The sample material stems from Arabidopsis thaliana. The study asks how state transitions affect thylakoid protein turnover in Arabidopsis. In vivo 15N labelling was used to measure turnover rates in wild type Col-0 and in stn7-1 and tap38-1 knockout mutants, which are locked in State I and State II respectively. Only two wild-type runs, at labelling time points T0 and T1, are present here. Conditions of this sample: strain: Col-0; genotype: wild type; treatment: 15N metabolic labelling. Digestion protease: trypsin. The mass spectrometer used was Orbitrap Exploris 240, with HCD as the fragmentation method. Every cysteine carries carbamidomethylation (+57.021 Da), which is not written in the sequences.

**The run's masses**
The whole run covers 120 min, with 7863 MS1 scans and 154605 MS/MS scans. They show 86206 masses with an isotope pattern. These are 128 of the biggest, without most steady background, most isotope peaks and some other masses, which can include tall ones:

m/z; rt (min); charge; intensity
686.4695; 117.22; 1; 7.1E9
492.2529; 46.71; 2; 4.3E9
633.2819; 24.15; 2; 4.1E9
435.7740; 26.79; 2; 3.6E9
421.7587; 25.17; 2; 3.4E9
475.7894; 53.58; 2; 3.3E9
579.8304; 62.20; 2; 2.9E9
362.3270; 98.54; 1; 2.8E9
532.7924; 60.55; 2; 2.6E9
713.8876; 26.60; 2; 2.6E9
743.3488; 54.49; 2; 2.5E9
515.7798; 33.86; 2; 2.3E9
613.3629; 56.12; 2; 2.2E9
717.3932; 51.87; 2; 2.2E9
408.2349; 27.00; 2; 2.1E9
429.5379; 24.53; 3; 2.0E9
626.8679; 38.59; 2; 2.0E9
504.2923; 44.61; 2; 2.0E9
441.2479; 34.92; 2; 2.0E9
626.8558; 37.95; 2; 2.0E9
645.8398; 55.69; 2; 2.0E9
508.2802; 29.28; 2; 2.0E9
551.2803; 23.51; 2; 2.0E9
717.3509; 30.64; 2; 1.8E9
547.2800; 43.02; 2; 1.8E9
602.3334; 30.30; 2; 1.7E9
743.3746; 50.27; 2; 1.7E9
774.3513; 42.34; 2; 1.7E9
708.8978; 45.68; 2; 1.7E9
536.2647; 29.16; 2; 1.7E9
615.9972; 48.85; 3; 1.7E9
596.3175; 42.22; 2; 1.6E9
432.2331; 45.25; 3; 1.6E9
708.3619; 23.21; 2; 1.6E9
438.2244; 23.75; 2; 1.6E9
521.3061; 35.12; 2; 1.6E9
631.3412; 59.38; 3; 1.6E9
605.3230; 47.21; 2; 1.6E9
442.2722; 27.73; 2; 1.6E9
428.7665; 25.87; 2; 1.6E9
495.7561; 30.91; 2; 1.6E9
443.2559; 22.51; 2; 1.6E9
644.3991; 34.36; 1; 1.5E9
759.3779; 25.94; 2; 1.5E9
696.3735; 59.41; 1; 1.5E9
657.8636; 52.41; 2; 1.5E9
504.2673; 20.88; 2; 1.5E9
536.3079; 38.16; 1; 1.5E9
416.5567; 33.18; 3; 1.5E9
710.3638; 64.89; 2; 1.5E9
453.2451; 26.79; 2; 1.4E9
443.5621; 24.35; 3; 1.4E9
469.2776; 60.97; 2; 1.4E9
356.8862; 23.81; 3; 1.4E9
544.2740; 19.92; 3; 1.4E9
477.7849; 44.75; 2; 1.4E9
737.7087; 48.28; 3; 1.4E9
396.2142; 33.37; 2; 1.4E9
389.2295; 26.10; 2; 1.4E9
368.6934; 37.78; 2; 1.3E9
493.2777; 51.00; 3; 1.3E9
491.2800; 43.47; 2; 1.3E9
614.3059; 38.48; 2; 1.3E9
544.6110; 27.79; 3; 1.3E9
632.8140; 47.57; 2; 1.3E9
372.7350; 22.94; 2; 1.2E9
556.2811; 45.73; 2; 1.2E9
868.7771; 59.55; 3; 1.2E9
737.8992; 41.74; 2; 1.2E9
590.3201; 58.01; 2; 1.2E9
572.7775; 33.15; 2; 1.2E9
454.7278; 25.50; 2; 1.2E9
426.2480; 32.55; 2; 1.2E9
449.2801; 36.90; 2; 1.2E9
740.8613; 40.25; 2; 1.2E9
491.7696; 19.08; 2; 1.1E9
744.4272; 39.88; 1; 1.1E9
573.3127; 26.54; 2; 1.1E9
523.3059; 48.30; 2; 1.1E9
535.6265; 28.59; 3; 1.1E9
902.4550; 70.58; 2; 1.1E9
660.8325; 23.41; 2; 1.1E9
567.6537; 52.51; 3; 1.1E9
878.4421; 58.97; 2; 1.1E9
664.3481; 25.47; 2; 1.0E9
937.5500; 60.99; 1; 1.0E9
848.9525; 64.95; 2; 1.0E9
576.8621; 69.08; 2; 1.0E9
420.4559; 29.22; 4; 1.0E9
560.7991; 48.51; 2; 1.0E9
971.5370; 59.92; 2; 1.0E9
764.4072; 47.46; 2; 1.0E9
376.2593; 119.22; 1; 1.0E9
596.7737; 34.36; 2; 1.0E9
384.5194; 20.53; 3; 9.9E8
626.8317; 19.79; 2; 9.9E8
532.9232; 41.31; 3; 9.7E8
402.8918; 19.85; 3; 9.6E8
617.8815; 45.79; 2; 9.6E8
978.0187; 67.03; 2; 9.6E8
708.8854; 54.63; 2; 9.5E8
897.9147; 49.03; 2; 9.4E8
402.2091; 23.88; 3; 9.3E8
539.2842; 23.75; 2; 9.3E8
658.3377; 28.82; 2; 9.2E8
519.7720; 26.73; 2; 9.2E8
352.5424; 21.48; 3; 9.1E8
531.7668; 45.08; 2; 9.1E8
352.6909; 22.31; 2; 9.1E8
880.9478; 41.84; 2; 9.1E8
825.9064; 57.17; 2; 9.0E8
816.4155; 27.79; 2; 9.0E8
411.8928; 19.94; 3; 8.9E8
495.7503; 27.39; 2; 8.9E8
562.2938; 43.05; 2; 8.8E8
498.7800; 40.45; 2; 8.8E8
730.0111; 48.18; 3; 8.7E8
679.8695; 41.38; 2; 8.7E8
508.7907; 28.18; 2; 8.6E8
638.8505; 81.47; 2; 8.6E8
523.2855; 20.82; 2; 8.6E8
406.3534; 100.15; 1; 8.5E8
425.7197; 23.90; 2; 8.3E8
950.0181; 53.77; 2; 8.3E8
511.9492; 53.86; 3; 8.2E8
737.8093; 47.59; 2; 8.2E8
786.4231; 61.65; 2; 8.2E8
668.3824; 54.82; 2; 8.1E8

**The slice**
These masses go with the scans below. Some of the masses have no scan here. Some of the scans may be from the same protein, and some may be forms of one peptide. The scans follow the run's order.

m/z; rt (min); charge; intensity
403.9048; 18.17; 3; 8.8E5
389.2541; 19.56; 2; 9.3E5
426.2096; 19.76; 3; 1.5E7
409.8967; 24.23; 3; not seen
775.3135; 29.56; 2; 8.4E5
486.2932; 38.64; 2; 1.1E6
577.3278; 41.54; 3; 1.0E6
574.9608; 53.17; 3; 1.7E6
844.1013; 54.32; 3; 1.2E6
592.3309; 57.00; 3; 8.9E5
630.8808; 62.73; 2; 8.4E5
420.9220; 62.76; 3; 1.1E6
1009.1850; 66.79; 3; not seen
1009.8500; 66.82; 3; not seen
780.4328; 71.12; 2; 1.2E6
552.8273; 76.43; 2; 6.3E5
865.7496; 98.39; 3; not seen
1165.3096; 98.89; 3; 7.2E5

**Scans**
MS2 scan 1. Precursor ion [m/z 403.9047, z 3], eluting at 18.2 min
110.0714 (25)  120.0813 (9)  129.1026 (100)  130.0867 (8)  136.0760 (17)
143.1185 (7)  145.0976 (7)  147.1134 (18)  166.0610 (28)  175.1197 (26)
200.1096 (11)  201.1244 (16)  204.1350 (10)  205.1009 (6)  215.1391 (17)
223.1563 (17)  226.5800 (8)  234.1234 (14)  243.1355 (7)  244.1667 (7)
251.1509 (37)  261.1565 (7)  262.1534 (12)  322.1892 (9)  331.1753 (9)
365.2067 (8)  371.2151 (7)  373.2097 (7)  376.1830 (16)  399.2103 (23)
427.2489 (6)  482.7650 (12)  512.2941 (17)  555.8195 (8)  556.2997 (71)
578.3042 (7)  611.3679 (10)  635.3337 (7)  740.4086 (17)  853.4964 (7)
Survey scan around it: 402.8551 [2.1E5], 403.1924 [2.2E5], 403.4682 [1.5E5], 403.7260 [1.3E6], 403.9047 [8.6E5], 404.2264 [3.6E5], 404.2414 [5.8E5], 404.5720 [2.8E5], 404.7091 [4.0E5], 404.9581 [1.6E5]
Top candidate: VKELLDLSHR [99%]
From: Protein GID8 homolog (GID8, Q84WK5)
Explained peaks:
110.07 imm H
175.12 y1
200.11 y3++
399.21 y3
427.25 y7++
482.77 y8-H2O++
512.29 y4
555.82 y9++
740.41 y6
853.50 y7

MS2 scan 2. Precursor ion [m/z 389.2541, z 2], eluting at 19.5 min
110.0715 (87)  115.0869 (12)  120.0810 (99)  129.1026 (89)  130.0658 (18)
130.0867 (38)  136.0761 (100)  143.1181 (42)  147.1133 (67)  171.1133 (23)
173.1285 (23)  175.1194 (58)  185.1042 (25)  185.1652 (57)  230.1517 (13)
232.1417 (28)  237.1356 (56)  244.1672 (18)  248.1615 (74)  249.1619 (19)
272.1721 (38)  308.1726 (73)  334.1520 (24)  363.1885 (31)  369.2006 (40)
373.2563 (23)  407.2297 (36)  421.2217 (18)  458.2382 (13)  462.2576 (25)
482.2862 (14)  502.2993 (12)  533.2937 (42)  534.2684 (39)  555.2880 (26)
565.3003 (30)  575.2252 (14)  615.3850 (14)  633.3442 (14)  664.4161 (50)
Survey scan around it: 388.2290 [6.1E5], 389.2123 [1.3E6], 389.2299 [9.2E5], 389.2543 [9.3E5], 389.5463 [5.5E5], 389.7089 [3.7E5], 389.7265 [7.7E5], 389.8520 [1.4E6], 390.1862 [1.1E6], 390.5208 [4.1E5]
Top candidate: IGLLHPK [95%]
From: Synaptotagmin-1 (SYT1, Q9SKR2)
Explained peaks:
110.07 imm H
129.10 y1-H2O
130.09 y1-NH3
143.12 a2
147.11 y1
171.11 b2
244.17 y2
664.42 y6

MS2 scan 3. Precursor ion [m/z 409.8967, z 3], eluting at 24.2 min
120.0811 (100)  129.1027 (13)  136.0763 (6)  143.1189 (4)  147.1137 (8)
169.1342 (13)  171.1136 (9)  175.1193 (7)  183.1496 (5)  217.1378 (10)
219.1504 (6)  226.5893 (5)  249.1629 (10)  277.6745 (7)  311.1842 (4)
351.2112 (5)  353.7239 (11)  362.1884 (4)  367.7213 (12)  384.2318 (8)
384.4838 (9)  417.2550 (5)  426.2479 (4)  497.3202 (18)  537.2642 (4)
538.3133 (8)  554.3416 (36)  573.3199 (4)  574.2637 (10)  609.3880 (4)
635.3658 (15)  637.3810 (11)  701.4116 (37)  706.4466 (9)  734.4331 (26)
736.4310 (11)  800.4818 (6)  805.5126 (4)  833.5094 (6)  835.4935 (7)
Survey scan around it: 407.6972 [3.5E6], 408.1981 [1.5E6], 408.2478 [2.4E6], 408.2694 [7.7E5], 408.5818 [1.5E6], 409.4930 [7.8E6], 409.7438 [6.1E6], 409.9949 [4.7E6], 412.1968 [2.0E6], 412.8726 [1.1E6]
Top candidate: LHVEVLSTSSR [60%]
From: Synaptotagmin-1 (SYT1, Q9SKR2), if the peptide is right
Explained peaks:
175.12 y1
537.26 y5

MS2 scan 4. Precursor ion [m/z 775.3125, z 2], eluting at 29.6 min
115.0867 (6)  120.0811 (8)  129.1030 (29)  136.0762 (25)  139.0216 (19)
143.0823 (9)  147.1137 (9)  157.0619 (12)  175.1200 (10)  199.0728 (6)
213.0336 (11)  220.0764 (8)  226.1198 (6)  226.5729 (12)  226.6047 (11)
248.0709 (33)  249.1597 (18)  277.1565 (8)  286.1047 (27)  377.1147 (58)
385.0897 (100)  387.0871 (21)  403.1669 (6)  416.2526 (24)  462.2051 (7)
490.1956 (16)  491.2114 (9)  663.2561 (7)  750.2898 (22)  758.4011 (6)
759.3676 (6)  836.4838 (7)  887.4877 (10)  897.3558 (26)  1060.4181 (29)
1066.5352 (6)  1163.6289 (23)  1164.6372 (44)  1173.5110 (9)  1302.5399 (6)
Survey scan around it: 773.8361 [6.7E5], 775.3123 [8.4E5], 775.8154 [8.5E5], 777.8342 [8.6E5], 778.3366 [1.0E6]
Top candidate: SCEIYFSGDNKDD [99%]
From: DUF7733 domain-containing protein (At5g23920, A0A178U9Q7)
Explained peaks:
120.08 imm F
136.08 imm Y
220.08 a2
248.07 b2
377.11 b3
403.17 int CEI
490.20 b4
491.21 y4
663.26 y6
750.29 y7
897.36 y8
1060.42 y9
1173.51 y10
1302.54 y11

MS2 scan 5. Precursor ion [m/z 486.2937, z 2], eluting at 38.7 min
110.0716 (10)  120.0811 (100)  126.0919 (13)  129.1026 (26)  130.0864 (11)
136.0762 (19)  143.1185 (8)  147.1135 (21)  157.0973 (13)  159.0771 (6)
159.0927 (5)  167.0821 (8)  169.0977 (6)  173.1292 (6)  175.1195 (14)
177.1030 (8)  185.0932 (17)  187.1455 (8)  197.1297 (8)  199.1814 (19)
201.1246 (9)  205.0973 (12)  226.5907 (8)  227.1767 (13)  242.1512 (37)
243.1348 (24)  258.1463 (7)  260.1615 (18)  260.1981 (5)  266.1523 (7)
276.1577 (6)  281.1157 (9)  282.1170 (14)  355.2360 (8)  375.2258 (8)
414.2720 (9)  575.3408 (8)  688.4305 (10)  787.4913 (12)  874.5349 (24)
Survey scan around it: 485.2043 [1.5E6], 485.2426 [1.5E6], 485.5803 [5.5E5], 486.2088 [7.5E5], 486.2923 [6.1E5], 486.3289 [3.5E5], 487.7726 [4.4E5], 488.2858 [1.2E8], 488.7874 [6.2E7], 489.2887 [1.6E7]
Top candidate: PSVLSIVEK [99%]
From: Peroxisomal fatty acid beta-oxidation multifunctional protein AIM1 (AIM1, Q9ZPI6)
Explained peaks:
129.10 y1-H2O
130.09 y1-NH3
147.11 y1
157.10 a2
167.08 b2-H2O
185.09 b2
258.15 y2-H2O
266.15 b3-H2O
276.16 y2
375.23 y3
575.34 y5
688.43 y6
787.49 y7
874.53 y8

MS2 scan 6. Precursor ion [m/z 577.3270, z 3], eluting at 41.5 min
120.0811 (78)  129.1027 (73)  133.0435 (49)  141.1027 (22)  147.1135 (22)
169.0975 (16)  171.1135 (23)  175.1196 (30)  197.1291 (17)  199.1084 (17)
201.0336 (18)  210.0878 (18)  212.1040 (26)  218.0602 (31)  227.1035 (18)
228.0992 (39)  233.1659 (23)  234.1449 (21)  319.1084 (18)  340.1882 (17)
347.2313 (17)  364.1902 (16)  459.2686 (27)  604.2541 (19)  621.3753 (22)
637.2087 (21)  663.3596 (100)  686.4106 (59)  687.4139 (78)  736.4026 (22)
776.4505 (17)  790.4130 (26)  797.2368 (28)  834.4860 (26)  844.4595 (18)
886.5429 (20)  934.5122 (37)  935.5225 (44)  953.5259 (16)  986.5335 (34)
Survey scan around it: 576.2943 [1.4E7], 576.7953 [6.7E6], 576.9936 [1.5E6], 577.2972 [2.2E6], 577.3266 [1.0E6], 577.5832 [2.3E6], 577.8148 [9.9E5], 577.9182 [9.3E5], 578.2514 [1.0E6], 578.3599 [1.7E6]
Top candidate: KVPVVVGNCIGFAVNR at M+1 [85%]
From: Peroxisomal fatty acid beta-oxidation multifunctional protein AIM1 (AIM1, Q9ZPI6)
Explained peaks:
120.08 imm F
133.04 imm C(cam)
175.12 y1
459.27 y4
663.36 y6
776.45 y7
935.52 b9-H2O
953.53 b9

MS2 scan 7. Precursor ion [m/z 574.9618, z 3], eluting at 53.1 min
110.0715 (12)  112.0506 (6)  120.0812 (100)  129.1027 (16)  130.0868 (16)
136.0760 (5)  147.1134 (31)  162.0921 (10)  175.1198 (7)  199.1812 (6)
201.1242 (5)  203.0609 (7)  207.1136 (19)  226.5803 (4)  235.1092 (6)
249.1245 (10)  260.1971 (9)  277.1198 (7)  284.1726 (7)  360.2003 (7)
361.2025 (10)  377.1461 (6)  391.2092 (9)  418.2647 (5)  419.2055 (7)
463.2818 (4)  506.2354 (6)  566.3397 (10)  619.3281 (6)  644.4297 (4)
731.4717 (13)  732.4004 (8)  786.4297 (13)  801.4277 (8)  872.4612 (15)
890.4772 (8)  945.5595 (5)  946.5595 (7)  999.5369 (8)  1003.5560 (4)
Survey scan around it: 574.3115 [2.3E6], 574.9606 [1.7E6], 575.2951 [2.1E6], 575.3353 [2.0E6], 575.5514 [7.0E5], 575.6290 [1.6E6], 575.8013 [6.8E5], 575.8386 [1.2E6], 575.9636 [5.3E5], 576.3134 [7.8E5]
Top candidate: FSGGFDINVFQQVHK [90%]
From: Peroxisomal fatty acid beta-oxidation multifunctional protein AIM1 (AIM1, Q9ZPI6)
Explained peaks:
110.07 imm H
120.08 imm F
129.10 y1-H2O
130.09 y1-NH3
147.11 y1
207.11 a2
235.11 b2
284.17 y2
377.15 int GGFD
786.43 y6
999.54 y8

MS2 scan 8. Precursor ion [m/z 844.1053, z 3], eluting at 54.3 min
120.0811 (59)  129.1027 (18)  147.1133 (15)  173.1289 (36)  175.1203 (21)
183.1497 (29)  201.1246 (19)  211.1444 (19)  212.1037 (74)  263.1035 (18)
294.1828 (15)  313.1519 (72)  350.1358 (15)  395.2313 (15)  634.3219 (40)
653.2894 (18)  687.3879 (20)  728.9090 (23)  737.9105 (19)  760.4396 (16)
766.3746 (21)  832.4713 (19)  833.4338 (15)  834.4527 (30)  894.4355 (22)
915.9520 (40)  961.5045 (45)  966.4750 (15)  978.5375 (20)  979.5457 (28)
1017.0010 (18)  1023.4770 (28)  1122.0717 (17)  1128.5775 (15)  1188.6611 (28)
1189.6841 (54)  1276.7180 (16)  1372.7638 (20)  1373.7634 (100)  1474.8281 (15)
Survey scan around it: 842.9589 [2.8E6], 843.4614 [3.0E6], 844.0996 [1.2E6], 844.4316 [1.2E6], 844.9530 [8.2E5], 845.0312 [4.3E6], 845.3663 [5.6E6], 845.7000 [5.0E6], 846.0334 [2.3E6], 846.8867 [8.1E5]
Top candidate: VSTPLTTPIFEESPLEEDNKQR [90%]
From: sn-2 acyl-lipid omega-3 desaturase (ferredoxin), chloroplastic (FAD7, P46310)
Explained peaks:
120.08 imm F
175.12 y1
915.95 y15++
966.48 y16++
1017.00 y17++
1122.07 y19++
1128.58 y9

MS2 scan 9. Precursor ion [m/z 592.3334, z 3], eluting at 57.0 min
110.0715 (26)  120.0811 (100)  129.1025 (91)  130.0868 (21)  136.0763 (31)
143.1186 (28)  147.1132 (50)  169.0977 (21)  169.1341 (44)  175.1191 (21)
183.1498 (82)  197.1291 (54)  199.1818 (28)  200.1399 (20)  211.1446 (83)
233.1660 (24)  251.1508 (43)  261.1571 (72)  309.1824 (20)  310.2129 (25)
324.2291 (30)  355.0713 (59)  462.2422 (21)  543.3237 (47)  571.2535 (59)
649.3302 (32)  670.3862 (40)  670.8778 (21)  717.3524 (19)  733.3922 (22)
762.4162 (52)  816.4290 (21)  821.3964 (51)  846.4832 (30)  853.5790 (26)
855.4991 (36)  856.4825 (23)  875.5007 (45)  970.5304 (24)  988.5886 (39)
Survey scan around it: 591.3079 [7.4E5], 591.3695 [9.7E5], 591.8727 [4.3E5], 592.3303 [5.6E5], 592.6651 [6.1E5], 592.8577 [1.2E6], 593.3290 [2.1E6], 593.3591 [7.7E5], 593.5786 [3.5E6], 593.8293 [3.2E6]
Top candidate: SKNTSAQVILDLMAVGK [90%]
From: Peroxisomal fatty acid beta-oxidation multifunctional protein AIM1 (AIM1, Q9ZPI6)
Explained peaks:
129.10 y1-H2O
130.09 y1-NH3
147.11 y1
717.35 b7
733.39 y7
816.43 b8
846.48 y8

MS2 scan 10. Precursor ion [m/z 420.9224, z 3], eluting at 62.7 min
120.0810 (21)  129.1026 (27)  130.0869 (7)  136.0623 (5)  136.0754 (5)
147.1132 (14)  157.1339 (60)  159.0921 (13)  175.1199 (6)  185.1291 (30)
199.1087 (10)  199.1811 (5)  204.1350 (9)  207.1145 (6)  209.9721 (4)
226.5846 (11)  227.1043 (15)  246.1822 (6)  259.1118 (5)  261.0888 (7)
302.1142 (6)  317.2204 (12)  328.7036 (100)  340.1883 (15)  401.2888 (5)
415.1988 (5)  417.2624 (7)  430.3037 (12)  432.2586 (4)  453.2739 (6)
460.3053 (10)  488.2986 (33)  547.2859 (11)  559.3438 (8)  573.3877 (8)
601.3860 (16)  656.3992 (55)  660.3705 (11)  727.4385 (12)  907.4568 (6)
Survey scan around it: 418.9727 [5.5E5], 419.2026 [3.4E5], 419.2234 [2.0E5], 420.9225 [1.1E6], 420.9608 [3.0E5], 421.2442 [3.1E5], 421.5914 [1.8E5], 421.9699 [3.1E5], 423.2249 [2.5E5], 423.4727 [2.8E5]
Top candidate: RIFALLDWVK [99%]
From: DUF7733 domain-containing protein (At5g23920, A0A178U9Q7)
Explained peaks:
120.08 imm F
129.10 y1-H2O
130.09 y1-NH3
147.11 y1
159.09 imm W
246.18 y2
415.20 int LDW
417.26 b3
432.26 y3
460.31 a4
488.30 b4
547.29 y4
573.39 a5
601.39 b5
660.37 y5

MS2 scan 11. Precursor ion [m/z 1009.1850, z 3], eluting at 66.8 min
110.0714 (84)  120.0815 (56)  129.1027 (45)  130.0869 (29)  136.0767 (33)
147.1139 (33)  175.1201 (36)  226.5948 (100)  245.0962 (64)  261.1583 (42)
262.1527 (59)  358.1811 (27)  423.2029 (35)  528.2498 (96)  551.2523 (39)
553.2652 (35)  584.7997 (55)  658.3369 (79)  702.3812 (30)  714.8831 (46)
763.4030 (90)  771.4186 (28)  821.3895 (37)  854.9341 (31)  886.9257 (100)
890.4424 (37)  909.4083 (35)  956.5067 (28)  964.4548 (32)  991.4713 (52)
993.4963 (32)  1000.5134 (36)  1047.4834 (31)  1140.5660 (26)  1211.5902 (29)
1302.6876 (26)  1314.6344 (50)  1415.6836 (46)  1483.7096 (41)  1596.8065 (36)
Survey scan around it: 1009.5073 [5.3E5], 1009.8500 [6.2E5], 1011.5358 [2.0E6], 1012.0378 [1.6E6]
Top candidate: GDIHGAGAAAPHLFLLSGQAFTEPIGFSDK at M+1 [90%]
From: DUF7733 domain-containing protein (At5g23920, A0A178U9Q7)
Explained peaks:
110.07 imm H
120.08 imm F
129.10 y1-H2O
130.09 y1-NH3
147.11 y1
423.20 b4
528.25 b12++
551.25 b6
553.27 y5
584.80 b13++
658.34 b14++
714.88 b15++
763.40 y7
771.42 b16++
821.39 b10
993.50 y9
1140.57 y10
1211.59 y11
1483.71 y14
1596.81 y15

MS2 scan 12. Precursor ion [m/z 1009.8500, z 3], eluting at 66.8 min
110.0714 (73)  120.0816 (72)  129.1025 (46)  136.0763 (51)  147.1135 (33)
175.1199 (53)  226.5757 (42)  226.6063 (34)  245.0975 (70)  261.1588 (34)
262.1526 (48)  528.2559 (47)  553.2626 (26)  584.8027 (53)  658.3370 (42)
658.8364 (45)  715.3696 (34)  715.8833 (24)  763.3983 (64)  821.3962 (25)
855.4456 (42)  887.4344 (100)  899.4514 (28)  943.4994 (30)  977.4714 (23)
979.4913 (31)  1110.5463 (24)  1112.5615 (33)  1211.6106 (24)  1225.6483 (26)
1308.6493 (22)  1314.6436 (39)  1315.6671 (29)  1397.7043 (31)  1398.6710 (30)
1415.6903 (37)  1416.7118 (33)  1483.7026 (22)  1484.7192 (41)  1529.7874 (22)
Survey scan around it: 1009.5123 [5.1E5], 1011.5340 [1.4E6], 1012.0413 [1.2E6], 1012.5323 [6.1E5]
Top candidate: GDIHGAGAAAPHLFLLSGQAFTEPIGFSDK at M+3 [50%] or GDIHGAGAAAPHLFLLSGQ(+0.98)AFTEPIGFSDK at M+2 [40%]
From: DUF7733 domain-containing protein (At5g23920, A0A178U9Q7)
Explained peaks for the leading candidate:
110.07 imm H
120.08 imm F
129.10 y1-H2O
147.11 y1
528.26 b12++
553.26 y5
584.80 b13++
658.34 b14++
658.84 b14++ iso1
763.40 y7
821.40 b10
855.45 y16++
1211.61 y11
1315.67 b14
1483.70 y14

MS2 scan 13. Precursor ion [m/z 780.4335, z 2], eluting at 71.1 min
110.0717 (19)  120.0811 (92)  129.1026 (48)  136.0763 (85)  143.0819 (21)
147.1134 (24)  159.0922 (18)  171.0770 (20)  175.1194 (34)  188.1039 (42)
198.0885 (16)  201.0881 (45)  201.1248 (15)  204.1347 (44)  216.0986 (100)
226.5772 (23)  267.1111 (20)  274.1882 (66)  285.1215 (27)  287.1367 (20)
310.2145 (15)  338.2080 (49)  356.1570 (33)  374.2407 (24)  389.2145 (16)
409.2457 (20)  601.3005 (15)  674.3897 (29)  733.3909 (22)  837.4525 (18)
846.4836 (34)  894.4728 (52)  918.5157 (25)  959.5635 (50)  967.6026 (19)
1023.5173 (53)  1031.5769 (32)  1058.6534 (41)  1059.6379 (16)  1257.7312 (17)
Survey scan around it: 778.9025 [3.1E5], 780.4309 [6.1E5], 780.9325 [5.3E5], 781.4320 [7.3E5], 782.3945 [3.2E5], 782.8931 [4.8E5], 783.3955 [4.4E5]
Against scan 9, the neutral mass is about 215.13 Da lighter. Recurring here: that scan's y1, y7 and y8. Moved by the same mass: scan 9's b8 to 601.30 (b6 here).
Top candidate: NTSAQVILDLMAVGK [99%]
From: Peroxisomal fatty acid beta-oxidation multifunctional protein AIM1 (AIM1, Q9ZPI6)
Explained peaks:
129.10 y1-H2O
147.11 y1
188.10 a2
198.09 b2-H2O
204.13 y2
216.10 b2
285.12 b3-H2O
287.14 int SAQ
356.16 b4-H2O
374.24 y4
601.30 b6
733.39 y7
846.48 y8
959.56 y9
1257.73 y12

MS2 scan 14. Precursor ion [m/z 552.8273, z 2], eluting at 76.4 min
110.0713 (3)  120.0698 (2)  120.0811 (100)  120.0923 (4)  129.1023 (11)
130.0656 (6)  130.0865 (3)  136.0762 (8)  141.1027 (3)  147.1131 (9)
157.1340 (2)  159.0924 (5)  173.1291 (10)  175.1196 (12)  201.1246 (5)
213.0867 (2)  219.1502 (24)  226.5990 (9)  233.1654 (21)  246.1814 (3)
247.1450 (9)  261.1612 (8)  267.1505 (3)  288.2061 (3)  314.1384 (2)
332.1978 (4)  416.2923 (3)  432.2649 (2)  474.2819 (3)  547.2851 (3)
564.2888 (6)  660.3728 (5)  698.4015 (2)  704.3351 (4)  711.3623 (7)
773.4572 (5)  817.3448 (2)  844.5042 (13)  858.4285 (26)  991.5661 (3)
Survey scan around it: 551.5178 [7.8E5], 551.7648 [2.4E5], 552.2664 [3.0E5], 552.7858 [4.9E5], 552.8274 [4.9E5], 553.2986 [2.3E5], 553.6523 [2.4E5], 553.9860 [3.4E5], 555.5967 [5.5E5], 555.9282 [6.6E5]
Relative to scan 10, the neutral mass is about 156.11 Da lighter. The peaks in common include scan 10's y1, y2, y3, y4 and y5. Moved by the same mass: that scan's b3 to 261.16 (b2 here), b4 to 332.20 (b3 here).
Top candidate: IFALLDWVK [99%]
From: DUF7733 domain-containing protein (At5g23920, A0A178U9Q7)
Explained peaks:
120.08 imm F
129.10 y1-H2O
130.09 y1-NH3
147.11 y1
159.09 imm W
233.17 a2
246.18 y2
261.16 b2
332.20 b3
432.26 y3
547.29 y4
660.37 y5
773.46 y6
844.50 y7
991.57 y8

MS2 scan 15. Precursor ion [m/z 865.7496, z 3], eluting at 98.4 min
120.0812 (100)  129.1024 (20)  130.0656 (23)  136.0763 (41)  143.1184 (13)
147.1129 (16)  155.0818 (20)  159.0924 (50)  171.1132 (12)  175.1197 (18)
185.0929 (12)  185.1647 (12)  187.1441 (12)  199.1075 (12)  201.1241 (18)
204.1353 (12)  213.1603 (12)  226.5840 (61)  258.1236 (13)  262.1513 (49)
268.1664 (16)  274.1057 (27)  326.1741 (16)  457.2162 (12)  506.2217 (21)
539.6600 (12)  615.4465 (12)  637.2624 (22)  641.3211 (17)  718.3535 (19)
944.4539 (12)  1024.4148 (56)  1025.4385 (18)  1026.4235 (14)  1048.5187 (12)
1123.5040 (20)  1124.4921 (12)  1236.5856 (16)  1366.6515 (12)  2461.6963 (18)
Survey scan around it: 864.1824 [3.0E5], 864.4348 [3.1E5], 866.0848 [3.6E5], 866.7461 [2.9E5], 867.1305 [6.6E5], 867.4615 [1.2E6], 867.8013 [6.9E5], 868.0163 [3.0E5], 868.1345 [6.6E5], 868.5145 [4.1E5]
Top candidate: TGDLSLMPEVSVELVCNLMEDSR at M+1 [90%]
From: Peroxisomal fatty acid beta-oxidation multifunctional protein AIM1 (AIM1, Q9ZPI6)
Explained peaks:
175.12 y1
262.15 y2
274.11 b3
326.17 int PEV
457.22 int MPEV
506.22 y4
637.26 y5
641.32 int PEVSVE
718.35 b7
944.45 b9
1024.41 y8
1123.50 y9
1236.59 y10

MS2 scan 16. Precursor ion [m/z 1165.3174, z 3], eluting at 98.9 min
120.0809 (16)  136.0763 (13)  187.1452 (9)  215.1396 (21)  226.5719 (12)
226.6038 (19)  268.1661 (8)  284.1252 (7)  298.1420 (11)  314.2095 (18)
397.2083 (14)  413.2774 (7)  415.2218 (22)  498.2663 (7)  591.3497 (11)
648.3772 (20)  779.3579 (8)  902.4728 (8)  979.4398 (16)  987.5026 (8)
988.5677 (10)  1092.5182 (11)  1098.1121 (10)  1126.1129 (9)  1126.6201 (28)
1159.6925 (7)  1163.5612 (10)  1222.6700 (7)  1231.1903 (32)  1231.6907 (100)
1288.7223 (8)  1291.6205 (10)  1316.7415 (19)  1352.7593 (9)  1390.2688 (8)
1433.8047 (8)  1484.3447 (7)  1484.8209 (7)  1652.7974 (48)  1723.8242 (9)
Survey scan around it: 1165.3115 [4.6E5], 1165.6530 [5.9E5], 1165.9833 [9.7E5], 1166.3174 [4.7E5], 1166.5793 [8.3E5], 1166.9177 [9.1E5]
Top candidate: IDSVITSFGLPLGPFQLGDLAGHGIGLAVGPIYAK [60%]
From: Peroxisomal fatty acid beta-oxidation multifunctional protein AIM1 (AIM1, Q9ZPI6), if the peptide is right
Explained peaks:
120.08 imm F
136.08 imm Y
268.17 int GLP
298.14 b3-H2O
314.21 int VIT
397.21 b4-H2O
415.22 b4
591.35 y5
648.38 y6
902.47 b9-H2O
988.57 y10
1126.11 y23++
1222.67 y25-NH3++
1231.19 y25++
1352.76 y14

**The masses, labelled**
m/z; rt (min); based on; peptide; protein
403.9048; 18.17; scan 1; VKELLDLSHR; GID8
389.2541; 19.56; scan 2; IGLLHPK; SYT1
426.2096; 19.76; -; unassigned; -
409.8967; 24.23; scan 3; LHVEVLSTSSR (uncertain); SYT1, if the peptide is right
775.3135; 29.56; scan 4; SCEIYFSGDNKDD; DUF7733 domain-containing protein (A0A178U9Q7)
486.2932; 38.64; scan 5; PSVLSIVEK; AIM1
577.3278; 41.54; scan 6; KVPVVVGNCIGFAVNR at M+1; AIM1
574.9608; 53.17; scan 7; FSGGFDINVFQQVHK; AIM1
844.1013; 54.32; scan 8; VSTPLTTPIFEESPLEEDNKQR; FAD7
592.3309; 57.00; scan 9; SKNTSAQVILDLMAVGK; AIM1
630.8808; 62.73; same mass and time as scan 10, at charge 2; RIFALLDWVK; DUF7733 domain-containing protein (A0A178U9Q7)
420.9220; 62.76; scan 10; RIFALLDWVK; DUF7733 domain-containing protein (A0A178U9Q7)
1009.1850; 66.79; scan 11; GDIHGAGAAAPHLFLLSGQAFTEPIGFSDK at M+1; DUF7733 domain-containing protein (A0A178U9Q7)
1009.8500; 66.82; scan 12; GDIHGAGAAAPHLFLLSGQAFTEPIGFSDK at M+3 (uncertain); DUF7733 domain-containing protein (A0A178U9Q7)
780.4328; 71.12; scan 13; NTSAQVILDLMAVGK; AIM1
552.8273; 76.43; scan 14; IFALLDWVK; DUF7733 domain-containing protein (A0A178U9Q7)
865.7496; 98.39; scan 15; TGDLSLMPEVSVELVCNLMEDSR at M+1; AIM1
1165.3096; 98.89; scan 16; IDSVITSFGLPLGPFQLGDLAGHGIGLAVGPIYAK (uncertain); AIM1, if the peptide is right

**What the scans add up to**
- Scans 4, 10, 11, 12 and 14: 4 peptides of DUF7733 domain-containing protein (At5g23920, A0A178U9Q7). These scans cover residues 117-146, 163-172 and 217-229 of its 229 residues.
- Scans 5, 6, 7, 9, 13 and 15: 6 peptides of Peroxisomal fatty acid beta-oxidation multifunctional protein AIM1 (AIM1, Q9ZPI6). These scans cover residues 62-99, 462-478, 482-497 and 595-603 of its 721 residues. Scan 16 may belong here too.